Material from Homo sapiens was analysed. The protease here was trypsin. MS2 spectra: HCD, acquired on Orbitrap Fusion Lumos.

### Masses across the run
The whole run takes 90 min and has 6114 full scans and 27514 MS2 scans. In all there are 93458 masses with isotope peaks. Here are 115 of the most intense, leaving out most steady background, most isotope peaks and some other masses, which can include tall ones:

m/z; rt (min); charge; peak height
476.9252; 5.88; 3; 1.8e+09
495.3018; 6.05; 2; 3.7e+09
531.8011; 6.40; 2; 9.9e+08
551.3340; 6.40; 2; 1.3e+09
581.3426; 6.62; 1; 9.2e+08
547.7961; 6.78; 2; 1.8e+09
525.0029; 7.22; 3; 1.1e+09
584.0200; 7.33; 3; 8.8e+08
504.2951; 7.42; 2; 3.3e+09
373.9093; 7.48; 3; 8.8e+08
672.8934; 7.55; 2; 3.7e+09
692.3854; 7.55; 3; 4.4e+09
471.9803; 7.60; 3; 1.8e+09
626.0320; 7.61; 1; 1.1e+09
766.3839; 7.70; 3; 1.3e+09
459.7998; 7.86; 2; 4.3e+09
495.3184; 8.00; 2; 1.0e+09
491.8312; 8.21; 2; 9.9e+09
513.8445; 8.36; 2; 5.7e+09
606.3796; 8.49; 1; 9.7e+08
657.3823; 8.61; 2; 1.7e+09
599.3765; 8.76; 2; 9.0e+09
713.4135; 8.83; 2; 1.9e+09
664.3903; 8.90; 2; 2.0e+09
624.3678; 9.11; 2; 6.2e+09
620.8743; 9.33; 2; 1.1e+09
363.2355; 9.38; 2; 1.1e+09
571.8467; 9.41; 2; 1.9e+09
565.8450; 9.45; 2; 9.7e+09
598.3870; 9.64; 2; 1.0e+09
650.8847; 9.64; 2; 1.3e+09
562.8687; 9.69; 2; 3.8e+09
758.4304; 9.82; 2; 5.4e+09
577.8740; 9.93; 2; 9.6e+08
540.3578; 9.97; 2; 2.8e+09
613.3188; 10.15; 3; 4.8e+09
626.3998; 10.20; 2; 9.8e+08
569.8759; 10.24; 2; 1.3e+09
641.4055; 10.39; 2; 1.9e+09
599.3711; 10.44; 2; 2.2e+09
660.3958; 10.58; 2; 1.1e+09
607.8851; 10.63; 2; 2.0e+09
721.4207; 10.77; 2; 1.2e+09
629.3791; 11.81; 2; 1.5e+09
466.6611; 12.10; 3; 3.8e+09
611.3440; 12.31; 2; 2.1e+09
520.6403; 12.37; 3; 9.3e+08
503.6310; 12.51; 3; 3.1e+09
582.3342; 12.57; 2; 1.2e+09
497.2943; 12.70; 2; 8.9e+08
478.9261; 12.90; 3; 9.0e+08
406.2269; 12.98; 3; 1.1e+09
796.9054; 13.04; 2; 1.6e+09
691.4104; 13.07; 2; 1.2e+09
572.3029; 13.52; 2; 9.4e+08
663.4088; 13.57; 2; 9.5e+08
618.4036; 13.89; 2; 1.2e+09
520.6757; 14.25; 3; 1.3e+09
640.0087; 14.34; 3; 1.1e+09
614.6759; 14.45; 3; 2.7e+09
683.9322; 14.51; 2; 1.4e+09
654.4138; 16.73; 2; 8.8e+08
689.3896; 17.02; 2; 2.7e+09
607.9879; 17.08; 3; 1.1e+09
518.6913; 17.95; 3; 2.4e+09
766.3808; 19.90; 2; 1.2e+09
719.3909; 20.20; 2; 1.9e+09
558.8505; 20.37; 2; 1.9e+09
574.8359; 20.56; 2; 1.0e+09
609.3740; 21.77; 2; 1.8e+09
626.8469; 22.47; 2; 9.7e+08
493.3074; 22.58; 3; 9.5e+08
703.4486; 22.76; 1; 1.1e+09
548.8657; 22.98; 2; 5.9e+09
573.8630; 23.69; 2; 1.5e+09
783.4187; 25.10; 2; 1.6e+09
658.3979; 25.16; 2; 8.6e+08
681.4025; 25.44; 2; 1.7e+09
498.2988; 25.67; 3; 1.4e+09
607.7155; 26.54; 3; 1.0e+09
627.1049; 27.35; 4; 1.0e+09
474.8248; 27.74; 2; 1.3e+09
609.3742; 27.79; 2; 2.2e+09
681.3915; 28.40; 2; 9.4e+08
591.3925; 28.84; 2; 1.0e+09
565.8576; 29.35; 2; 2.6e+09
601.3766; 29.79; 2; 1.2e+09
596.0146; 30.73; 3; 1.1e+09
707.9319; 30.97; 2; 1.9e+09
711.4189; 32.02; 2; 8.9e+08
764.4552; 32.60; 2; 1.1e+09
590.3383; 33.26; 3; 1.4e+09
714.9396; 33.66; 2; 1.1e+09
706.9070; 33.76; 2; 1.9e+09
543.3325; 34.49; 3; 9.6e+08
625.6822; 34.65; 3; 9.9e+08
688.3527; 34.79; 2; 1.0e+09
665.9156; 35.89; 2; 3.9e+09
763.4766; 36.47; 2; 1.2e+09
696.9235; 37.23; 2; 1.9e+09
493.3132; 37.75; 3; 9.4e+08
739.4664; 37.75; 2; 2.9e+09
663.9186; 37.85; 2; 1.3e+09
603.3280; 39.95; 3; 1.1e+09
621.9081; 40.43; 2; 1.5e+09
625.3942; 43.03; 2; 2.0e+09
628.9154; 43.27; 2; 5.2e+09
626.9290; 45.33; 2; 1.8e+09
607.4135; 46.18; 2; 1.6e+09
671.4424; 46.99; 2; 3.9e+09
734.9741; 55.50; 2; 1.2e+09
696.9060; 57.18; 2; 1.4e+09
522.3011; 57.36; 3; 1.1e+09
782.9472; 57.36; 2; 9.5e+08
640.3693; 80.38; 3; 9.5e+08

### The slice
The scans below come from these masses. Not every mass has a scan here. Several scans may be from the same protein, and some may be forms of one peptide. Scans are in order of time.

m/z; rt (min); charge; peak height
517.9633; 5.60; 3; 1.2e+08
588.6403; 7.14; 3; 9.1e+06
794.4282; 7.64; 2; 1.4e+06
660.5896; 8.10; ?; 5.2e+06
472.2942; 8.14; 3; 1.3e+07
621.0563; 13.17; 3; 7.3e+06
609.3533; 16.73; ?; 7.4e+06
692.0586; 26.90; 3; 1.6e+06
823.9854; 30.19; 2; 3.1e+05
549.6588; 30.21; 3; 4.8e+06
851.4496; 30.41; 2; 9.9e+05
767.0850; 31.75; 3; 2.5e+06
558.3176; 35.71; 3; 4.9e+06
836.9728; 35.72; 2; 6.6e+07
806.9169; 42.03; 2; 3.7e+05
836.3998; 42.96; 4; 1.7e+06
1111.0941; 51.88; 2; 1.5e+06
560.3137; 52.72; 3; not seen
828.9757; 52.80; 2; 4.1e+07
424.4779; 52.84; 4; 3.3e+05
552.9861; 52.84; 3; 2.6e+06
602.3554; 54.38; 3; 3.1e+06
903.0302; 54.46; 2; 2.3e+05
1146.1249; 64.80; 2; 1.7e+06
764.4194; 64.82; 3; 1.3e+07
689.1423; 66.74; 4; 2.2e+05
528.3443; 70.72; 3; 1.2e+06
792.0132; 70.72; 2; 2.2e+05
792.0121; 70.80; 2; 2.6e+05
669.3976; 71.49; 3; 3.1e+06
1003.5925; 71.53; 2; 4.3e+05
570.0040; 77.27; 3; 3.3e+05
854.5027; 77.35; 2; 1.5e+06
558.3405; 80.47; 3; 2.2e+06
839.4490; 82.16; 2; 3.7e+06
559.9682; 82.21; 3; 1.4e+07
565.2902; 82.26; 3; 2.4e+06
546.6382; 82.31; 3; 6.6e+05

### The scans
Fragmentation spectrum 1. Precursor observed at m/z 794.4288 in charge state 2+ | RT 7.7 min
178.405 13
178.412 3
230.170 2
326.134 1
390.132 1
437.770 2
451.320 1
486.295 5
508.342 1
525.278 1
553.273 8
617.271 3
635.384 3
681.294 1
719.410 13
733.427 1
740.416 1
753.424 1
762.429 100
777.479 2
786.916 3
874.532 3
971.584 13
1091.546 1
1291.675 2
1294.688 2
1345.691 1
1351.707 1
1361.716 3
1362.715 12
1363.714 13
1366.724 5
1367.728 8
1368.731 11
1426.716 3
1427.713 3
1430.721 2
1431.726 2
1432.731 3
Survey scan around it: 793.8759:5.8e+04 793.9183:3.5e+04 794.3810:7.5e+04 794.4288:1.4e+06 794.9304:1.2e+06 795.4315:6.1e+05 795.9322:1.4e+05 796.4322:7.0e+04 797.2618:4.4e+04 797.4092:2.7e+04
Assignment: (+42.01)-M(+15.99)EAARPPPTAGK(+304.21)
Match confidence: high
Annotated peaks:
326.134	b3-CH4SO
390.132	b3
437.770	y6^2+
451.320	y1
486.295	y7^2+
508.342	y2
553.273	b5-CH4SO
617.271	b5
635.384	y10^2+
762.429	prec-CH4SO^2+
777.479	y5
874.532	y6
971.584	y7

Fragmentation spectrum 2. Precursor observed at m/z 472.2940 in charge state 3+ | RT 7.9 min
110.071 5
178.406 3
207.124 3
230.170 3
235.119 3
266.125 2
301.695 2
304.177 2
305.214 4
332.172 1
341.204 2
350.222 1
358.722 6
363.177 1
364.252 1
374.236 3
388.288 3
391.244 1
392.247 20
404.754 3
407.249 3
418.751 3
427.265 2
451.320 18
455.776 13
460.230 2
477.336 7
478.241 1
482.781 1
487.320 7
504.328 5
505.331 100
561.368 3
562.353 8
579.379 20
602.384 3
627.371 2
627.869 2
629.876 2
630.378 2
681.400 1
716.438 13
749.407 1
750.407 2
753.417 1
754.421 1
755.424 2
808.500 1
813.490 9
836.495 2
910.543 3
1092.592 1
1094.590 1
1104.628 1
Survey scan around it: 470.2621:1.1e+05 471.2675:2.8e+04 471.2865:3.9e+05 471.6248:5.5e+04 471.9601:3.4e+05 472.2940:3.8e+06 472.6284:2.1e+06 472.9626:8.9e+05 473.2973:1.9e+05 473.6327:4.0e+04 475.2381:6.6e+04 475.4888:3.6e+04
Assignment: (+304.21)-SLPPHQK(+304.21)
Match confidence: very high
Annotated peaks:
110.071	Imm-H
207.124	internal PH-CO
235.119	internal PH
266.125	internal HQ
305.214	whole tag
332.172	internal PPH
358.722	y3^2+
363.177	internal PHQ
364.252	a1
392.247	b1
407.249	y4^2+
418.751	b5^2+
451.320	y1
455.776	y5^2+
460.230	internal PPHQ
477.336	a2
482.781	b6^2+
487.320	b2-H2O
505.331	b2
561.368	y2-H2O
562.353	y2-NH3
579.379	y2
602.384	b3
716.438	y3
808.500	a5
813.490	y4
836.495	b5
910.543	y5

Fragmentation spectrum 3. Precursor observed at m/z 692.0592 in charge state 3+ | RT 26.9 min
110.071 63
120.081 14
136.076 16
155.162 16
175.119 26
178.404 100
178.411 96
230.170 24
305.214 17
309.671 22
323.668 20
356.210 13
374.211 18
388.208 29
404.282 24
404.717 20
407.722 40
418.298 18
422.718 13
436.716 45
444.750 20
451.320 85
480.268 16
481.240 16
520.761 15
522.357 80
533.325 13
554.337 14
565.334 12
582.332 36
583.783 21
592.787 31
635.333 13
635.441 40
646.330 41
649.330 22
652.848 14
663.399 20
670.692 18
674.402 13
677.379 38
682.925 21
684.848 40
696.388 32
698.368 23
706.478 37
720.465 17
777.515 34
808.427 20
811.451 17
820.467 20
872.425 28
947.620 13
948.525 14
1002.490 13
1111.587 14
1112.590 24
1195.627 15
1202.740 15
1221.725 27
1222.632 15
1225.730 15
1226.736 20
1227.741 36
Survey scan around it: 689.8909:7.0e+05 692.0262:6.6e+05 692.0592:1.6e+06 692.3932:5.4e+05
Assignment: (+304.21)-M(+15.99)GHPEPASGLAALAK(+304.21)
Match confidence: very high
Annotated peaks:
110.071	Imm-H
305.214	whole tag
323.668	b3^2+
436.716	b5^2+
451.320	y1
520.761	b7^2+
522.357	y2
582.332	b3-CH4SO
583.783	b9-H2O^2+
592.787	b9^2+
635.441	y3
646.330	b3
649.330	b10^2+
684.848	b11^2+
706.478	y4
777.515	y5
808.427	b5-CH4SO
872.425	b5
947.620	y7
1202.740	y10

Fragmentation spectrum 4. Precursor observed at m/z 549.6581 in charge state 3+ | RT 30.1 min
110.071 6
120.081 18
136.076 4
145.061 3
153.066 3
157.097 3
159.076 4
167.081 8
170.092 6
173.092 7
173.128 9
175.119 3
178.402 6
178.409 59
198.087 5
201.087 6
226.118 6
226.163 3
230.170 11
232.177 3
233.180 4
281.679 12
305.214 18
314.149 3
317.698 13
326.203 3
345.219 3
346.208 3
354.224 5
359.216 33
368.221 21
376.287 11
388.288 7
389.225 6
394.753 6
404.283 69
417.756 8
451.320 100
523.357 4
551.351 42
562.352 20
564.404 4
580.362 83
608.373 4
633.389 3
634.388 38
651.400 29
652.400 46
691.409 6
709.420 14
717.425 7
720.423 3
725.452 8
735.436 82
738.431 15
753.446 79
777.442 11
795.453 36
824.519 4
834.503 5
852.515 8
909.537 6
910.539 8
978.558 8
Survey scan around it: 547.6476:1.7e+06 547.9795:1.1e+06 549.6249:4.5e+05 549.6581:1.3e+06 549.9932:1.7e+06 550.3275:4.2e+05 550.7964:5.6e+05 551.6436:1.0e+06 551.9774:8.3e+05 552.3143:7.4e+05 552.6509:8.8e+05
Assignment: (+304.21)-VFTTVGSAEK(+304.21)
Match confidence: very high
Annotated peaks:
120.081	Imm-F
145.061	internal GS
157.097	internal VG
159.076	internal SA
173.092	internal AE-CO
201.087	internal AE
226.163	y1^2+
281.679	y2-H2O^2+
305.214	whole tag
326.203	y3^2+
376.287	a1
389.225	y5-H2O^2+
404.283	b1
451.320	y1
523.357	a2
551.351	b2
562.352	y2-H2O
580.362	y2
633.389	y3-H2O
634.388	b3-H2O
651.400	y3
652.400	b3
720.423	y4-H2O
725.452	a4
735.436	b4-H2O
738.431	y4
753.446	b4
777.442	y5-H2O
795.453	y5
824.519	a5
834.503	b5-H2O
852.515	b5
909.537	b6
978.558	b7-H2O

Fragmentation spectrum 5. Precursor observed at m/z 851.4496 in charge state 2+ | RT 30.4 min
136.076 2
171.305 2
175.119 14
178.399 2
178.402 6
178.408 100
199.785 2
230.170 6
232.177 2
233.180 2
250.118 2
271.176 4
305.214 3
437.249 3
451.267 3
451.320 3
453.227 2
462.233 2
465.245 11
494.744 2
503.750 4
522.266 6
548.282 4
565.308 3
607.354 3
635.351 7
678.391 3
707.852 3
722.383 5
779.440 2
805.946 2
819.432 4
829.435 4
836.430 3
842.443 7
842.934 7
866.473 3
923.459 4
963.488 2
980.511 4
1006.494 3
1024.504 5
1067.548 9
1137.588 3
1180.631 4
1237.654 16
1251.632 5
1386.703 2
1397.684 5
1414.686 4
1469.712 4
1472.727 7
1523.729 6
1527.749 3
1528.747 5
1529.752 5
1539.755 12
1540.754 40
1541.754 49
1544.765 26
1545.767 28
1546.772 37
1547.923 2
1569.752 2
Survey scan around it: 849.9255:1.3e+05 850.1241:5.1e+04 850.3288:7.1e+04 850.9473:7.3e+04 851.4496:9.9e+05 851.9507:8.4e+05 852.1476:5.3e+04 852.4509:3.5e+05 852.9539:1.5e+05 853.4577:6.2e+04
Assignment: (+304.21)-C(+57.02)GLSNSTLNYLR
Match confidence: very high
Annotated peaks:
136.076	Imm-Y
175.119	y1
271.176	y2-NH3
305.214	whole tag
437.249	a1
451.267	y3
465.245	b1
522.266	b2
548.282	y4-NH3
565.308	y4
607.354	a3
635.351	b3
678.391	y5
722.383	b4
779.440	y6
836.430	b5
842.443	prec-H2O^2+
842.934	prec-NH3^2+
866.473	y7
923.459	b6
963.488	y8-NH3
980.511	y8
1006.494	b7-H2O
1024.504	b7
1067.548	y9
1137.588	b8
1180.631	y10
1237.654	y11
1251.632	b9
1386.703	a10
1414.686	b10

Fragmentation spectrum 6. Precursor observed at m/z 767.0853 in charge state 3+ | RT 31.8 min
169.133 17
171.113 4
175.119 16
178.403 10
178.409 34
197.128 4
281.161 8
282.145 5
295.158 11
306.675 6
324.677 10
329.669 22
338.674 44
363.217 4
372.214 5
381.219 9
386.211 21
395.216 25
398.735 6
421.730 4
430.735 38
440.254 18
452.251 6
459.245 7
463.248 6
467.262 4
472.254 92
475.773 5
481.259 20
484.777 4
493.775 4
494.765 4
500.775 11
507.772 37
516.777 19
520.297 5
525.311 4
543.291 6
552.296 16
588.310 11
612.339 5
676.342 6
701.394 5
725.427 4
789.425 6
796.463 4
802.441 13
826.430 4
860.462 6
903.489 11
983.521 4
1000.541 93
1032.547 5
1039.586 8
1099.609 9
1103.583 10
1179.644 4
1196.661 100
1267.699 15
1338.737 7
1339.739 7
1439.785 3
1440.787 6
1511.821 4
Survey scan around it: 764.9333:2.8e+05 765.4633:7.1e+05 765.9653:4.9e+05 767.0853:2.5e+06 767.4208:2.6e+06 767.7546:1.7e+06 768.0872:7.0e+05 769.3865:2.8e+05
Assignment: (+304.21)-M(+15.99)HSLATAAPVPTTLAQVDR
Match confidence: very high
Annotated peaks:
169.133	internal PV-CO
175.119	y1
197.128	internal PV
295.158	b2^2+
329.669	b3-H2O^2+
338.674	b3^2+
386.211	b4-H2O^2+
395.216	b4^2+
421.730	b5-H2O^2+
430.735	b5^2+
452.251	b1
472.254	b6-H2O^2+
481.259	b6^2+
500.775	y9^2+
507.772	b7-H2O^2+
516.777	b7^2+
525.311	b2-CH4SO
543.291	b8-H2O^2+
552.296	b8^2+
588.310	y5
612.339	b3-CH4SO
676.342	b3
701.394	y6
725.427	b4-CH4SO
789.425	b4
796.463	b5-CH4SO
802.441	y7
860.462	b5
903.489	y8
983.521	y9-NH3
1000.541	y9
1032.547	b7
1039.586	b8-CH4SO
1099.609	y10
1103.583	b8
1179.644	y11-NH3
1196.661	y11
1267.699	y12
1338.737	y13
1339.739	y13 iso1
1439.785	y14
1440.787	y14 iso1

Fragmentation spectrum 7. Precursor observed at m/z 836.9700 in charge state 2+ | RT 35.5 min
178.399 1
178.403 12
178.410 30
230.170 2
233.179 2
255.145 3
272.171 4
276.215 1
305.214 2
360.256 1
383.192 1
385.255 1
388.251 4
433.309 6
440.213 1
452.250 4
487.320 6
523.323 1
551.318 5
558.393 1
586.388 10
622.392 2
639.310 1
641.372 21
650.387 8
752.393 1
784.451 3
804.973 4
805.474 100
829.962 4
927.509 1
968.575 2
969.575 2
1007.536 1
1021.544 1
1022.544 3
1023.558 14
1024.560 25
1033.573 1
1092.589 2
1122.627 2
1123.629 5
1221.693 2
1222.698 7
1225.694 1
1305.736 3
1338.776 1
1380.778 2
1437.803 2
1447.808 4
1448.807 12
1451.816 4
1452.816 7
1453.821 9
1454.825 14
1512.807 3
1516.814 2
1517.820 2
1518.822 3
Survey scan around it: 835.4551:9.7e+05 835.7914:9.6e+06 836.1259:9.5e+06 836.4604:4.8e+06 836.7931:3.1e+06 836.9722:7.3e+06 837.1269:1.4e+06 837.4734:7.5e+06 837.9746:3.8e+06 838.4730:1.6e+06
Assignment: (+304.21)-M(+15.99)VVPGLDGAQIPR
Match confidence: very high
Annotated peaks:
255.145	y2-NH3
272.171	y2
305.214	whole tag
385.255	y3
452.250	b1
487.320	b2-CH4SO
523.323	a2
551.318	b2
586.388	b3-CH4SO
622.392	a3
641.372	y6
650.387	b3
804.973	prec-CH4SO^2+
968.575	b7-CH4SO
1023.558	y10
1122.627	y11
1221.693	y12

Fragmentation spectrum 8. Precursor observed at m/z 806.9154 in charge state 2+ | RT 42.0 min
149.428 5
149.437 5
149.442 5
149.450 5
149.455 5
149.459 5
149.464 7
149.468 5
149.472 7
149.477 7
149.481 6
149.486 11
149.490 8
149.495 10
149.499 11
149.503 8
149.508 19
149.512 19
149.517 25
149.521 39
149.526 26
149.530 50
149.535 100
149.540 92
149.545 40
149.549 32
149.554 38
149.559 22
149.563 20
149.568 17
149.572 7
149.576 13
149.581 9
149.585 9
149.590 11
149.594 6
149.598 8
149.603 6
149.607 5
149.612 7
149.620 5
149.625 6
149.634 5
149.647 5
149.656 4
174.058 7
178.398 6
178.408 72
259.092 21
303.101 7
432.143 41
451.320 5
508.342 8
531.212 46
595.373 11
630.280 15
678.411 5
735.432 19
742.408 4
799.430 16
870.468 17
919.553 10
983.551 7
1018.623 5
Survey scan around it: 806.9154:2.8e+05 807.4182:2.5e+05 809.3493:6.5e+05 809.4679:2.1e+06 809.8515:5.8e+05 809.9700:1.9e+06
Assignment: (+42.01)-MEEVVIAGM(+15.99)SGK(+304.21)
Match confidence: very high
Annotated peaks:
174.058	b1
303.101	b2
432.143	b3
451.320	y1
508.342	y2
531.212	b4
595.373	y3
630.280	b5
678.411	y4-CH4SO
735.432	y5-CH4SO
742.408	y4
799.430	y5
870.468	y6
919.553	y7-CH4SO
983.551	y7
1018.623	y8-CH4SO

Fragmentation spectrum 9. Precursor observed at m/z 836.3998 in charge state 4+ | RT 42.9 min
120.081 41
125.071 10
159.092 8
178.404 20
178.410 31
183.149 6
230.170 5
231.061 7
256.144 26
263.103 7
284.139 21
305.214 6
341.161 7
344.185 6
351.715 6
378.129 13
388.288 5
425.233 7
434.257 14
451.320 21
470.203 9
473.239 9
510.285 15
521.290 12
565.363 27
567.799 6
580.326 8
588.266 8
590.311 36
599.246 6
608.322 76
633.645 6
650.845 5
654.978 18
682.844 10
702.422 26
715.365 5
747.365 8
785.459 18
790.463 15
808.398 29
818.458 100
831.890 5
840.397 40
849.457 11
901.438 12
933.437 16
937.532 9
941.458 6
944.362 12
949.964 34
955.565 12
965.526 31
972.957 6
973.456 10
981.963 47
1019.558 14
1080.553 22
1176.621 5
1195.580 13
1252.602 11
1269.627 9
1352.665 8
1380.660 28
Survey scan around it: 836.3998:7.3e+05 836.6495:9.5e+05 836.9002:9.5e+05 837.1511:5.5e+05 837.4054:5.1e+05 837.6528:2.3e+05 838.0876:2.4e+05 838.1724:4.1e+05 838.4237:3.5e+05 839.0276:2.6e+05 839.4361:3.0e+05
Assignment: (+304.21)-ESSPLFDDGQPWGEETEDGIM(+15.99)HNK(+304.21)
Match confidence: very high
Annotated peaks:
120.081	Imm-F
159.092	Imm-W
231.061	internal DD
256.144	internal PW-CO
263.103	internal FD
284.139	internal PW
305.214	whole tag
341.161	internal PWG
351.715	y3^2+
378.129	internal FDD
425.233	y4^2+
434.257	b1
451.320	y1
470.203	internal PWGE
473.239	internal PLFD
510.285	y6^2+
521.290	b2
565.363	y2
567.799	y7^2+
580.326	a3
588.266	internal PLFDD
590.311	b3-H2O
599.246	internal PWGEE
608.322	b3
650.845	y9-CH4SO^2+
654.978	y14^3+
682.844	y9^2+
702.422	y3
715.365	y10-CH4SO^2+
747.365	y10^2+
785.459	y4-CH4SO
790.463	a5
808.398	y12-CH4SO^2+
818.458	b5
831.890	prec-H2O^4+
840.397	y12^2+
849.457	y4
901.438	y13-CH4SO^2+
933.437	y13^2+
937.532	a6
949.964	y14-CH4SO^2+
955.565	y6-CH4SO
965.526	b6
972.957	y14-H2O^2+
973.456	y14-NH3^2+
981.963	y14^2+
1019.558	y6
1080.553	b7
1195.580	b8
1252.602	b9
1352.665	a10
1380.660	b10

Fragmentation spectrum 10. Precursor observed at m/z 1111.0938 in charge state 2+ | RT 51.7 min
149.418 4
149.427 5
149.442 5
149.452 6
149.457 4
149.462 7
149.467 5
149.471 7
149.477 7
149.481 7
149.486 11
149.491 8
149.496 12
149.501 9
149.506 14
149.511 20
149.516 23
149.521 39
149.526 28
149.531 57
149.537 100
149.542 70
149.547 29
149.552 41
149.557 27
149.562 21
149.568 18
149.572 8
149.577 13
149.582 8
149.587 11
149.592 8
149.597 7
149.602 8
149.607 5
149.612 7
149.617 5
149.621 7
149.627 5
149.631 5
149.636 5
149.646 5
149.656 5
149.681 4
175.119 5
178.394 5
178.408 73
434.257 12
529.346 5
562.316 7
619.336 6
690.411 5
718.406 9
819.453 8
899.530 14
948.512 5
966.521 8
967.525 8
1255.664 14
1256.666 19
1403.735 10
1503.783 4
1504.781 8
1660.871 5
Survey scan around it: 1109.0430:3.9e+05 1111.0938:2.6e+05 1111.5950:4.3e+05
Assignment: (+304.21)-EQGVTFPSGDIQEQLIR
Match confidence: high
Annotated peaks:
175.119	y1
434.257	b1
529.346	y4
562.316	b2
619.336	b3
690.411	a4
718.406	b4
819.453	b5
899.530	y7
948.512	b6-H2O
966.521	b6
967.525	b6 iso1
1255.664	y11
1256.666	y11 iso1
1503.783	y13

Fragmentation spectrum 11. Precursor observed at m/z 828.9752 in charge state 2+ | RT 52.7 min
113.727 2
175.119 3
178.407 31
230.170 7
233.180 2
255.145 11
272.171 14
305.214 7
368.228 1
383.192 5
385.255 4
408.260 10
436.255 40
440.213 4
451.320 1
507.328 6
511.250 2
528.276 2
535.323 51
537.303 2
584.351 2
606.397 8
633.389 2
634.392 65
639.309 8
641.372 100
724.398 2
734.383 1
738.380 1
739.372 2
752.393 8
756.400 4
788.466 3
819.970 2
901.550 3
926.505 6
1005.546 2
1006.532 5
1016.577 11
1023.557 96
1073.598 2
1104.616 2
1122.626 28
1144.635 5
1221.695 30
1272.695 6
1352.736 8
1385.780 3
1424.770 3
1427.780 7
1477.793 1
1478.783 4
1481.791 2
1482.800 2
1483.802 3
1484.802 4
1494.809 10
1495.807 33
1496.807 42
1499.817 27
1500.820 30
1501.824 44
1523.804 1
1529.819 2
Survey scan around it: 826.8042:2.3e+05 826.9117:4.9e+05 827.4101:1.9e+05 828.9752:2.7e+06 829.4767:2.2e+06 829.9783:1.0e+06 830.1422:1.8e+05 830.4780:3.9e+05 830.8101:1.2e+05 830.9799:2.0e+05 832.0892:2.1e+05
Compared with scan 7, this peptide measures about 15.99 Da lighter. Recurring here: that scan's y2, y3, y6, y10, y11 and y12. Shifted by that mass: that scan's b1 to 436.255, b2 to 535.323, b3 to 634.392.
Assignment: (+304.21)-MVVPGLDGAQIPR
Match confidence: very high
Annotated peaks:
175.119	y1
255.145	y2-NH3
272.171	y2
305.214	whole tag
368.228	y3-NH3
383.192	internal PGLD
385.255	y3
408.260	a1
436.255	b1
440.213	internal PGLDG
507.328	a2
511.250	internal PGLDGA
535.323	b2
584.351	y5
606.397	a3
634.392	b3
641.372	y6
739.372	y7-NH3
756.400	y7
788.466	b5
819.970	prec-H2O^2+
901.550	b6
926.505	y9
1005.546	y10-H2O
1006.532	y10-NH3
1016.577	b7
1023.557	y10
1073.598	b8
1104.616	y11-H2O
1122.626	y11
1144.635	b9
1221.695	y12
1272.695	b10
1385.780	b11

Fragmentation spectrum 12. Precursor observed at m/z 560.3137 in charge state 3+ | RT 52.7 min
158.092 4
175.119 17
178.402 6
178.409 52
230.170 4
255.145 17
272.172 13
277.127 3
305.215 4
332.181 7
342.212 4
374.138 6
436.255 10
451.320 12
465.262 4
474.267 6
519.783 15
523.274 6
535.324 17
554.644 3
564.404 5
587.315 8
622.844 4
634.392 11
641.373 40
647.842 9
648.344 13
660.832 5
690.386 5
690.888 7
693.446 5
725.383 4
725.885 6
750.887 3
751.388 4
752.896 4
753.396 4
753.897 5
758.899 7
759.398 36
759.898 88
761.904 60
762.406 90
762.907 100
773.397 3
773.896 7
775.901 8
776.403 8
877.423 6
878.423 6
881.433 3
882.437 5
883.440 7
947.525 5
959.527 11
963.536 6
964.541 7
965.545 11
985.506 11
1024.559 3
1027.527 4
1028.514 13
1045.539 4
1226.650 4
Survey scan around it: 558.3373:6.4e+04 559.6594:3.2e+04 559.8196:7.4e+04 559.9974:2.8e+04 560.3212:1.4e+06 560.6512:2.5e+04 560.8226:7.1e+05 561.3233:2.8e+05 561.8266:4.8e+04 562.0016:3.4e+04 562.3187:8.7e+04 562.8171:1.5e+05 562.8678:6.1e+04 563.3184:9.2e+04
Against scan 11, this peptide measures about 21.98 Da heavier. The peaks in common include that scan's b1, b2, b3, y1, y2 and y6. Shifted by that mass: scan 11's y10 to 1045.539.
Assignment: (+304.21)-MVVPGLDGAQIPR + a sodium ion in place of a proton (+21.982 Da) (site open)
Match confidence: high
Annotated peaks:
158.092	y1-NH3
175.119	y1
255.145	y2-NH3
272.172	y2
305.215	whole tag
436.255	b1
523.274	y10^2+
535.324	b2
634.392	b3
641.373	y6
1027.527	y10-H2O
1028.514	y10-NH3
1045.539	y10
1226.650	y12-NH3

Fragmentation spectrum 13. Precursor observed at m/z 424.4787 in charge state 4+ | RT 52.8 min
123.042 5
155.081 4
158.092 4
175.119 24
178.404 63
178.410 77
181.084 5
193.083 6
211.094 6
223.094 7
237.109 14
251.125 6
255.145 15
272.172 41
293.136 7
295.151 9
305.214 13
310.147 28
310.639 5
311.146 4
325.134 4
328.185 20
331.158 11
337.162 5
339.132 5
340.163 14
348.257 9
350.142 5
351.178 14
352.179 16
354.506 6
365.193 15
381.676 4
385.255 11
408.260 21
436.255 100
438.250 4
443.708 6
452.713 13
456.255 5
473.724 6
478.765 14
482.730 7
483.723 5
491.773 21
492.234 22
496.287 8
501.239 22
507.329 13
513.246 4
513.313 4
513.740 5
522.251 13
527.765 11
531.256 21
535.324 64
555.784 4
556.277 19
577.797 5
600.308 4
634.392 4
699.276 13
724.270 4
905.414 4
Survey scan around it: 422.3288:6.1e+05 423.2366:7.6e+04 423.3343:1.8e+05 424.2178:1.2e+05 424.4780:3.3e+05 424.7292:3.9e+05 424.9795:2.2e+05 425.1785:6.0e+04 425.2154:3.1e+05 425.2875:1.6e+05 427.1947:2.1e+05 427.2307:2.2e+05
Compared with scan 11, this peptide measures about 37.95 Da heavier. The peaks in common include that scan's b1, b2, b3, y1, y2 and y3.
Assignment: (+304.21)-MVVPGLDGAQIPR with a calcium ion in place of two protons (+37.947 Da); the site is not settled
Match confidence: high
Annotated peaks:
158.092	y1-NH3
175.119	y1
255.145	y2-NH3
272.172	y2
305.214	whole tag
385.255	y3
408.260	a1
436.255	b1
473.724	y9-H2O^2+
482.730	y9^2+
496.287	y4-NH3
507.329	a2
513.313	y4
522.251	y10-H2O^2+
531.256	y10^2+
535.324	b2
634.392	b3

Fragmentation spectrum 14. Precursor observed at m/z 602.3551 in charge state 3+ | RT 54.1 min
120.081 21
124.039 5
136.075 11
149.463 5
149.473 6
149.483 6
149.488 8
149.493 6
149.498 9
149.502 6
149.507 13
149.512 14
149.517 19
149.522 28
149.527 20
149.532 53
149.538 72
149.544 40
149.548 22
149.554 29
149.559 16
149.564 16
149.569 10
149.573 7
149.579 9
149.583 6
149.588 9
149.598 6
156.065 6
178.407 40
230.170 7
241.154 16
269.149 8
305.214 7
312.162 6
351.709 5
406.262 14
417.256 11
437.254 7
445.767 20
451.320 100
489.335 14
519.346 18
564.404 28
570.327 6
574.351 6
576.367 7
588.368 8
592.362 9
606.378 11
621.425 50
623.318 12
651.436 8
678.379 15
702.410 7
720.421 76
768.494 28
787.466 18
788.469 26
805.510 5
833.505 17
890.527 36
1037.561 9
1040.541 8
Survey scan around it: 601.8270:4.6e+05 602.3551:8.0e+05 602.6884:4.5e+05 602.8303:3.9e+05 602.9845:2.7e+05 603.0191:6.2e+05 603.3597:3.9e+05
Assignment: (+304.21)-TISNLGM(+15.99)FGIK(+304.21)
Match confidence: very high
Annotated peaks:
120.081	Imm-F
305.214	whole tag
406.262	b1
451.320	y1
519.346	b2
564.404	y2
588.368	b3-H2O
606.378	b3
621.425	y3
702.410	b4-H2O
720.421	b4
768.494	y4
805.510	a5
833.505	b5
890.527	b6
1037.561	b7

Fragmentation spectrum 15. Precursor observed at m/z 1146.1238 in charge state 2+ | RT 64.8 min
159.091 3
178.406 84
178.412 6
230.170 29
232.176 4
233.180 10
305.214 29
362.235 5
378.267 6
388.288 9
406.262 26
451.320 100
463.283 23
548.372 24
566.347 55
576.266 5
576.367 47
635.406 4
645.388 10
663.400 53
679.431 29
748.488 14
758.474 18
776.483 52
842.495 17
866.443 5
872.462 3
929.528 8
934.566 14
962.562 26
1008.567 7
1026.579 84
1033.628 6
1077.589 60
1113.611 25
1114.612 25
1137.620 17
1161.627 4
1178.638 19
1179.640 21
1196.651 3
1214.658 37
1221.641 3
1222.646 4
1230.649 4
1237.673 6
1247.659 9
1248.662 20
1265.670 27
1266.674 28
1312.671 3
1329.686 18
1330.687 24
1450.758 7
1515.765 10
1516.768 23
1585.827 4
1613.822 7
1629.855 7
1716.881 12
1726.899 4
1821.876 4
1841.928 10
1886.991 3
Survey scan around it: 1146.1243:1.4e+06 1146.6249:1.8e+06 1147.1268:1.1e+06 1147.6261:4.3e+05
Assignment: (+304.21)-TGLSLWDTSPSYIDK(+304.21)
Match confidence: very high
Annotated peaks:
159.091	Imm-W
305.214	whole tag
378.267	a1
406.262	b1
451.320	y1
463.283	b2
548.372	a3
566.347	y2
576.266	internal PSYID
576.367	b3
635.406	a4
645.388	b4-H2O
663.400	b4
679.431	y3
748.488	a5
758.474	b5-H2O
776.483	b5
842.495	y4
929.528	y5
934.566	a6
962.562	b6
1008.567	y6-H2O
1026.579	y6
1077.589	b7
1113.611	y7
1114.612	y7 iso1
1137.620	prec-NH3^2+
1178.638	b8
1179.640	b8 iso1
1196.651	y8-H2O
1214.658	y8
1237.673	a9
1247.659	b9-H2O
1265.670	b9
1266.674	b9 iso1
1329.686	y9
1330.687	y9 iso1
1515.765	y10

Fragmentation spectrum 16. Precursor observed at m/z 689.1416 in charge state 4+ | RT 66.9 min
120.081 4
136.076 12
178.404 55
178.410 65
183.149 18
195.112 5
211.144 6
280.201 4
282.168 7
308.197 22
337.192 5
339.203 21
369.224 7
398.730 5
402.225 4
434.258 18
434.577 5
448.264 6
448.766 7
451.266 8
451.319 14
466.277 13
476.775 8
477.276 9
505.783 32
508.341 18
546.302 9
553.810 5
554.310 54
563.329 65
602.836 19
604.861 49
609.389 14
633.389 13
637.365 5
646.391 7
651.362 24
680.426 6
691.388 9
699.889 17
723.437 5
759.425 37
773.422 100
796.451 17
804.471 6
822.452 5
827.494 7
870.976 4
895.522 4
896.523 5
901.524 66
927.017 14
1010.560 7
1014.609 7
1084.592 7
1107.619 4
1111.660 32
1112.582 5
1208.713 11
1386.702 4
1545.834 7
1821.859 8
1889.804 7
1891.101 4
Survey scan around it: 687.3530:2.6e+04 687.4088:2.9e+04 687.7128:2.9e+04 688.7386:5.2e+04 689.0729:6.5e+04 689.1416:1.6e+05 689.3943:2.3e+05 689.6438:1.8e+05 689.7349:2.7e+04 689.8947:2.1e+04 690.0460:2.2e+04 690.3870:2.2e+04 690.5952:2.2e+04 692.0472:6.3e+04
Assignment: (+304.21)-EPPRPEPPPPFPPLPLQPPPPR
Match confidence: very high
Annotated peaks:
120.081	Imm-F
183.149	internal PL-CO
195.112	internal PP
211.144	internal PL
282.168	y5^2+
308.197	internal PPL
339.203	internal PLQ
369.224	y3
434.258	b1
448.264	y4-H2O
451.266	y8^2+
466.277	y4
505.783	b6^2+
546.302	y5-NH3
554.310	b7^2+
563.329	y5
602.836	b8^2+
604.861	y11^2+
646.391	internal PPLPLQ
651.362	b9^2+
691.388	y6
699.889	b10^2+
773.422	b11^2+
804.471	y7
901.524	y8
927.017	b14^2+
1010.560	b6
1014.609	y9
1107.619	b7
1111.660	y10
1208.713	y11
1545.834	b11
Probable second peptide in the scan: (+304.21)-GTVAYVGATLFATGK(+304.21)/3 at m/z 688.74, with y1 451.319, y2 508.341, y3 609.389, b4 633.389, y4 680.426, b5 796.451, y5 827.494, b6 895.522

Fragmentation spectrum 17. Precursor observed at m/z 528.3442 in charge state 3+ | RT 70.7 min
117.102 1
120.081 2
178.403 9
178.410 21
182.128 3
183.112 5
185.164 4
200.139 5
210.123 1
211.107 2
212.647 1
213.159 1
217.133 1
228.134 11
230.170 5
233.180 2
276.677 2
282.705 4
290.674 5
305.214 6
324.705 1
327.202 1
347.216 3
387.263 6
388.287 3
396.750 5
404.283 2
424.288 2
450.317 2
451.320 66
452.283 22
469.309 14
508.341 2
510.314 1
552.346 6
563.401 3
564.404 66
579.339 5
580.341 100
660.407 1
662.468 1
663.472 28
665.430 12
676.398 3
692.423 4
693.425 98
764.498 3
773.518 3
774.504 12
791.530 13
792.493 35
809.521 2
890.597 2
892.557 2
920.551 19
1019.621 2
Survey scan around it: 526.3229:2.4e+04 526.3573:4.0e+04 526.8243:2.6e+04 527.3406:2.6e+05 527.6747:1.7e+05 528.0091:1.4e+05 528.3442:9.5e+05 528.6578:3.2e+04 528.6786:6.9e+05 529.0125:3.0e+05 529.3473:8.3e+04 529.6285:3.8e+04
Assignment: (+304.21)-FQIVQVLK(+304.21)
Match confidence: very high
Annotated peaks:
120.081	Imm-F
185.164	internal IV-CO
200.139	internal VQ-CO
213.159	internal IV
228.134	internal VQ
282.705	y2^2+
305.214	whole tag
327.202	internal VQV
424.288	a1
451.320	y1
452.283	b1
552.346	a2
564.404	y2
580.341	b2
663.472	y3
665.430	a3
676.398	b3-NH3
693.425	b3
764.498	a4
773.518	y4-H2O
774.504	y4-NH3
791.530	y4
792.493	b4
890.597	y5
892.557	a5
920.551	b5
1019.621	b6

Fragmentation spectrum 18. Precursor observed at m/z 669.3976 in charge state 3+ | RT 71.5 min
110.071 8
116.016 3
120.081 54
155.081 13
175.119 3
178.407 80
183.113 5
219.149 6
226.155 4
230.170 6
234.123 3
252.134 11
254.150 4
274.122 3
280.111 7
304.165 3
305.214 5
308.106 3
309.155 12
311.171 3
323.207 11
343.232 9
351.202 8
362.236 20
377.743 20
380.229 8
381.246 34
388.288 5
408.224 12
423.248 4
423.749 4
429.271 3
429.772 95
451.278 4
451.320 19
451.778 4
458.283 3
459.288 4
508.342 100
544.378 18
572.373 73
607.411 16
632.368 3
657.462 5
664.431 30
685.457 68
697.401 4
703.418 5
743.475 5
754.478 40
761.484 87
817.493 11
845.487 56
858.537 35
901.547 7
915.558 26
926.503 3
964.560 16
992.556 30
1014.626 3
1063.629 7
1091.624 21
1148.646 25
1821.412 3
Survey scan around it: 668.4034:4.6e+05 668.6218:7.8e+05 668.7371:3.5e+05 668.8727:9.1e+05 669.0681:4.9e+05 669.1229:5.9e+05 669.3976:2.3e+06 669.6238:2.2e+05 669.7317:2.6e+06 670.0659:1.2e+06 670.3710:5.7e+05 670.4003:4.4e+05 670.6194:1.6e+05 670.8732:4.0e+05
Assignment: (+304.21)-GPILC(+57.02)FVGPPGVGK(+304.21)
Match confidence: very high
Annotated peaks:
120.081	Imm-F
155.081	internal GP
252.134	internal GPP
254.150	internal VGP
274.122	internal LC(+57.02)
280.111	internal C(+57.02)F-CO
304.165	internal FVG
305.214	whole tag
308.106	internal C(+57.02)F
309.155	internal GPPG
311.171	internal PGVG
351.202	internal VGPP
362.236	b1
381.246	y5^2+
408.224	internal PPGVG
429.772	y6^2+
451.320	y1
458.283	y7^2+
459.288	b2
508.342	y2
544.378	a3
572.373	b3
607.411	y3
657.462	a4
664.431	y4
685.457	b4
761.484	y5
817.493	a5
845.487	b5
858.537	y6
915.558	y7
964.560	a6
992.556	b6
1014.626	y8
1063.629	a7
1091.624	b7
1148.646	b8

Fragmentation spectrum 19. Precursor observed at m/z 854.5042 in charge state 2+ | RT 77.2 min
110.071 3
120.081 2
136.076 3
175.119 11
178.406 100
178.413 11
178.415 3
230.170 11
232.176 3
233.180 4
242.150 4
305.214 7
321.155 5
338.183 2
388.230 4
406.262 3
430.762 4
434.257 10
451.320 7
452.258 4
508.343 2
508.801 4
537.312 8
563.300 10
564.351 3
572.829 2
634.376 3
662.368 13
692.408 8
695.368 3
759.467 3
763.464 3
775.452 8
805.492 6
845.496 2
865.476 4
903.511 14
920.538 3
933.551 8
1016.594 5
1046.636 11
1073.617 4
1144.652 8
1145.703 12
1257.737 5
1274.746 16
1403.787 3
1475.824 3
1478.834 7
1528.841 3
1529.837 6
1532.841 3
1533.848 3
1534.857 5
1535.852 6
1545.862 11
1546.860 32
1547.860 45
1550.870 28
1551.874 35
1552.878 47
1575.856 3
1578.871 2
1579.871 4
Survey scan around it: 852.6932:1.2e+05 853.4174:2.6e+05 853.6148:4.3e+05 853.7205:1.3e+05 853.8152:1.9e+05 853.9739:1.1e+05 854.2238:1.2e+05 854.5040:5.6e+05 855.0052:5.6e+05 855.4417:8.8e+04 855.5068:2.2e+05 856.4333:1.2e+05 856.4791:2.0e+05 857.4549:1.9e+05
Assignment: (+304.21)-EEVLQLGALIYR
Match confidence: very high
Annotated peaks:
136.076	Imm-Y
175.119	y1
242.150	internal LGA
305.214	whole tag
321.155	y2-NH3
338.183	y2
406.262	a1
434.257	b1
563.300	b2
564.351	y4
634.376	a3
662.368	b3
692.408	y6
775.452	b4
805.492	y7
845.496	prec-H2O^2+
903.511	b5
933.551	y8
1016.594	b6
1046.636	y9
1073.617	b7
1144.652	b8
1145.703	y10
1257.737	b9
1274.746	y11

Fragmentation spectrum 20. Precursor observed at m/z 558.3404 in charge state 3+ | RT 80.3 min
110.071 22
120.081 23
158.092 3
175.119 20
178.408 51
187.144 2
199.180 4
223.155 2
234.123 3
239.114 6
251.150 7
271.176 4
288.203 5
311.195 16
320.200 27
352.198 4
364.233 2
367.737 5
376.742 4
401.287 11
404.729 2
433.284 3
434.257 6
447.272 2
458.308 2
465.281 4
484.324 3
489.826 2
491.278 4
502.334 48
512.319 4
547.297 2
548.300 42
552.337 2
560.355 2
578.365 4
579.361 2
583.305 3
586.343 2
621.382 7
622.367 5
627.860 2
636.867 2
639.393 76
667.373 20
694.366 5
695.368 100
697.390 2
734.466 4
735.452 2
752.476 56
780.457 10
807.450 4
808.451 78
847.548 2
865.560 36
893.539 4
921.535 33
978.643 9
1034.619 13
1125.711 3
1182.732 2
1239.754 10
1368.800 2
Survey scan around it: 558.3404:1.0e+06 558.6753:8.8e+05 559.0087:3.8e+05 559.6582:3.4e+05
Assignment: (+304.21)-EGGFLLLHTLLR
Match confidence: very high
Annotated peaks:
110.071	Imm-H
120.081	Imm-F
158.092	y1-NH3
175.119	y1
223.155	internal LH-CO
239.114	internal HT
251.150	internal LH
271.176	y2-NH3
288.203	y2
311.195	y5-H2O^2+
320.200	y5^2+
352.198	internal LHT
364.233	internal LLH
367.737	y6-H2O^2+
376.742	y6^2+
401.287	y3
433.284	y7^2+
434.257	b1
465.281	internal LLHT
484.324	y4-H2O
489.826	y8^2+
491.278	b2
502.334	y4
548.300	b3
552.337	prec-H2O^3+
586.343	b8^2+
621.382	y5-H2O
622.367	y5-NH3
627.860	b9-H2O^2+
636.867	b9^2+
639.393	y5
667.373	a4
695.368	b4
734.466	y6-H2O
735.452	y6-NH3
752.476	y6
780.457	a5
808.451	b5
847.548	y7-H2O
865.560	y7
893.539	a6
921.535	b6
978.643	y8
1034.619	b7
1125.711	y9
1182.732	y10
1239.754	y11

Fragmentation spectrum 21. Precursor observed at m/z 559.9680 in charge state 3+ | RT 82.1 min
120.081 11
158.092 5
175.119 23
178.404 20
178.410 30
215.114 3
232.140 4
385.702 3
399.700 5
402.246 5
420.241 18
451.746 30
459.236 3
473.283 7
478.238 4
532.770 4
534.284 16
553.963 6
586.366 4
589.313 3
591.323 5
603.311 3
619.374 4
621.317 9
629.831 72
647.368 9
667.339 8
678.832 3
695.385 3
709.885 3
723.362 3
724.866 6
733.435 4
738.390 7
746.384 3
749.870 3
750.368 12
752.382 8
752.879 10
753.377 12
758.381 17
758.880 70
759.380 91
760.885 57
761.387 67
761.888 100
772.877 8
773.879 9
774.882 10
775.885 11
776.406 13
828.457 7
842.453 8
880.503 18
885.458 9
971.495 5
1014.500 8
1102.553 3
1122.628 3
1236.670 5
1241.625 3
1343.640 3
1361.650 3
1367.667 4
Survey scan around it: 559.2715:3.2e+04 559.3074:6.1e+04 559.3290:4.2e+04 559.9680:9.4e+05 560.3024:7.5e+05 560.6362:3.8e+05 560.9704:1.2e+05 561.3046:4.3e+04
Assignment: (+304.21)-DNLEFFLAGIGR and a sodium ion in place of a proton (+21.982 Da), position not fixed by the fragments
Match confidence: high
Annotated peaks:
120.081	Imm-F
158.092	y1-NH3
175.119	y1
215.114	y2-NH3
232.140	y2
402.246	y4
420.241	b1
473.283	y5
534.284	b2
553.963	prec-H2O^3+
586.366	y6
619.374	a3
621.317	y11-NH3^2+
629.831	y11^2+
647.368	b3
733.435	y7
880.503	y8
1014.500	y9-NH3
1241.625	y11-NH3

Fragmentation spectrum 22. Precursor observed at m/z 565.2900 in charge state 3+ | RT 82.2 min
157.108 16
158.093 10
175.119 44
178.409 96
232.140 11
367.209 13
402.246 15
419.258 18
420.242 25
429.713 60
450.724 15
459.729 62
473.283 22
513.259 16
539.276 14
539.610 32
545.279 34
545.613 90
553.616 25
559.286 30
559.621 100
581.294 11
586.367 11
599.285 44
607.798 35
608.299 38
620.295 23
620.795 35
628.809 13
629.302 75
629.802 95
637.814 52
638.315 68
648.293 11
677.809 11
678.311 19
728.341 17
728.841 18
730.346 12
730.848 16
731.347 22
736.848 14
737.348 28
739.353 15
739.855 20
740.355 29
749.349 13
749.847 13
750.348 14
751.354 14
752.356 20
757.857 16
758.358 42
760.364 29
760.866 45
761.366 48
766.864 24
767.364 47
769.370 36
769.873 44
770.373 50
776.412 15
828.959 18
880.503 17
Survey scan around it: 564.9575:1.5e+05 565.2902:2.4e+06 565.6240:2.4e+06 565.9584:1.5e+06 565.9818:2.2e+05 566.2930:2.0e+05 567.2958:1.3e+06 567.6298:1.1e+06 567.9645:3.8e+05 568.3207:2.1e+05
Compared with scan 21, this peptide measures about 15.97 Da heavier. The peaks in common include scan 21's b1, y1, y2, y4, y5, y6 and y8. Moved by the same mass, divided by the ion's charge: that scan's y11^2+ to 637.814.
Assignment: (+304.21)-DNLEFFLAGIGR, carrying a calcium ion in place of two protons (+37.947 Da) at an undetermined site
Match confidence: high
Annotated peaks:
157.108	y1-H2O
158.093	y1-NH3
175.119	y1
232.140	y2
402.246	y4
420.242	b1
473.283	y5
559.286	prec-H2O^3+
586.367	y6
628.809	y11-H2O^2+
629.302	y11-NH3^2+
629.802	y11-NH3^2+ iso1
637.814	y11^2+
638.315	y11^2+ iso1
880.503	y8

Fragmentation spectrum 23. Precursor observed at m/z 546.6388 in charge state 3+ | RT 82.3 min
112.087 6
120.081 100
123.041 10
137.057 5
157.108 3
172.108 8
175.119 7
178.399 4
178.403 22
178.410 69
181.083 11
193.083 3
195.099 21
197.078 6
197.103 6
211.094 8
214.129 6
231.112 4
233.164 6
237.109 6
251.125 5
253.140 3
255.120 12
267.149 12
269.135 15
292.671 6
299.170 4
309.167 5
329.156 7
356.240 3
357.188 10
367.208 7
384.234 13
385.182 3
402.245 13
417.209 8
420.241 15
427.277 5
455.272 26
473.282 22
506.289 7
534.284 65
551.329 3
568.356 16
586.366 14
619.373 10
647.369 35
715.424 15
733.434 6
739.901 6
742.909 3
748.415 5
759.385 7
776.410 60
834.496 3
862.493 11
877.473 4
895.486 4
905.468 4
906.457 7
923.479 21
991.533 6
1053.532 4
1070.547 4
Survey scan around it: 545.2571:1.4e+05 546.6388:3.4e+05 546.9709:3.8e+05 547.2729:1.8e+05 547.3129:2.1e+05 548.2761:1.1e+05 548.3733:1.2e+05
Assignment: unassigned

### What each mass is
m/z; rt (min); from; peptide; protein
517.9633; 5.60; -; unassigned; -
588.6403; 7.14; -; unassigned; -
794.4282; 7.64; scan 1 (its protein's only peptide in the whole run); (+42.01)-M(+15.99)EAARPPPTAGK(+304.21); PYROXD1 (rests on one peptide)
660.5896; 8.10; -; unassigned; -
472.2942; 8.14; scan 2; (+304.21)-SLPPHQK(+304.21); DLAT
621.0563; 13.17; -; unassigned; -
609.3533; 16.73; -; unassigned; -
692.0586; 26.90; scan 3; (+304.21)-M(+15.99)GHPEPASGLAALAK(+304.21); FASN
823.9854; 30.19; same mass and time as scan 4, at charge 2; (+304.21)-VFTTVGSAEK(+304.21); FASN
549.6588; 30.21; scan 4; (+304.21)-VFTTVGSAEK(+304.21); FASN
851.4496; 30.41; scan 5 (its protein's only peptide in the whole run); (+304.21)-C(+57.02)GLSNSTLNYLR; LDB1 (rests on one peptide)
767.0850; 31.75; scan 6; (+304.21)-M(+15.99)HSLATAAPVPTTLAQVDR; CNOT9
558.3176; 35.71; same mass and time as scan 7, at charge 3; (+304.21)-M(+15.99)VVPGLDGAQIPR; FASN
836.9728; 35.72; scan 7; (+304.21)-M(+15.99)VVPGLDGAQIPR; FASN
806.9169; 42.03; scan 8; (+42.01)-MEEVVIAGM(+15.99)SGK(+304.21); FASN
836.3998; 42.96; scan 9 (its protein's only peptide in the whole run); (+304.21)-ESSPLFDDGQPWGEETEDGIM(+15.99)HNK(+304.21); NDC80 (rests on one peptide)
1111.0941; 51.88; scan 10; (+304.21)-EQGVTFPSGDIQEQLIR; FASN
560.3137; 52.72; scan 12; (+304.21)-MVVPGLDGAQIPR and a sodium ion in place of a proton (+21.982 Da), position not fixed by the fragments; FASN
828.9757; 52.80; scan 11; (+304.21)-MVVPGLDGAQIPR; FASN
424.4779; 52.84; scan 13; (+304.21)-MVVPGLDGAQIPR plus a calcium ion in place of two protons (+37.947 Da), site not determined; FASN
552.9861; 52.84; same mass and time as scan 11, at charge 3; (+304.21)-MVVPGLDGAQIPR; FASN
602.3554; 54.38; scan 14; (+304.21)-TISNLGM(+15.99)FGIK(+304.21); DLAT
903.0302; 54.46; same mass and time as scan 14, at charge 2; (+304.21)-TISNLGM(+15.99)FGIK(+304.21); DLAT
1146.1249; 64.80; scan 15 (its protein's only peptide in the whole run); (+304.21)-TGLSLWDTSPSYIDK(+304.21); CHEK1 (rests on one peptide)
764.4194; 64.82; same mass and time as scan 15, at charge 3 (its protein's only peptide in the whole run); (+304.21)-TGLSLWDTSPSYIDK(+304.21); CHEK1 (rests on one peptide)
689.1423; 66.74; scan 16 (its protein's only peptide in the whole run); (+304.21)-EPPRPEPPPPFPPLPLQPPPPR; UBN2 (rests on one peptide)
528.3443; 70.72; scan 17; (+304.21)-FQIVQVLK(+304.21); LONP2
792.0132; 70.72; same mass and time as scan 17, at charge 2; (+304.21)-FQIVQVLK(+304.21); LONP2
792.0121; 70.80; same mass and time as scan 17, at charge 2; (+304.21)-FQIVQVLK(+304.21); LONP2
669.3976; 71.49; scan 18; (+304.21)-GPILC(+57.02)FVGPPGVGK(+304.21); LONP2
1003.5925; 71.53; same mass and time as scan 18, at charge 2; (+304.21)-GPILC(+57.02)FVGPPGVGK(+304.21); LONP2
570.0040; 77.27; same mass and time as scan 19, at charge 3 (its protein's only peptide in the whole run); (+304.21)-EEVLQLGALIYR; MYO7A (rests on one peptide)
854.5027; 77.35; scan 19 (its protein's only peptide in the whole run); (+304.21)-EEVLQLGALIYR; MYO7A (rests on one peptide)
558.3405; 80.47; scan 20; (+304.21)-EGGFLLLHTLLR; FASN
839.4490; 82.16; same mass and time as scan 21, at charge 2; (+304.21)-DNLEFFLAGIGR with a sodium ion in place of a proton (+21.982 Da); the site is not settled; FASN
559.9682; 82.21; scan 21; (+304.21)-DNLEFFLAGIGR with a sodium ion in place of a proton (+21.982 Da) (unlocalised); FASN
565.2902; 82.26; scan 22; (+304.21)-DNLEFFLAGIGR with a calcium ion in place of two protons (+37.947 Da) (unlocalised); FASN
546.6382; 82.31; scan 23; unassigned; -

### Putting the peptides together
- Scans 2 and 14: 2 peptides of Dihydrolipoyllysine-residue acetyltransferase component of pyruvate dehydrogenase complex, mitochondrial (DLAT, P10515). These scans cover residues 87-93 and 564-574 of its 647 residues.
- Scans 3, 4, 7, 8, 10, 11, 12, 13, 20, 21 and 22: 7 peptides of Fatty acid synthase (FASN, P49327). These scans cover residues 1-12, 258-274, 329-343, 791-802, 1159-1171, 1338-1349 and 1695-1704 of its 2511 residues.
- Scans 17 and 18: 2 peptides of Lon protease homolog 2, peroxisomal (LONP2, Q86WA8). These scans cover residues 108-115 and 368-381 of its 852 residues.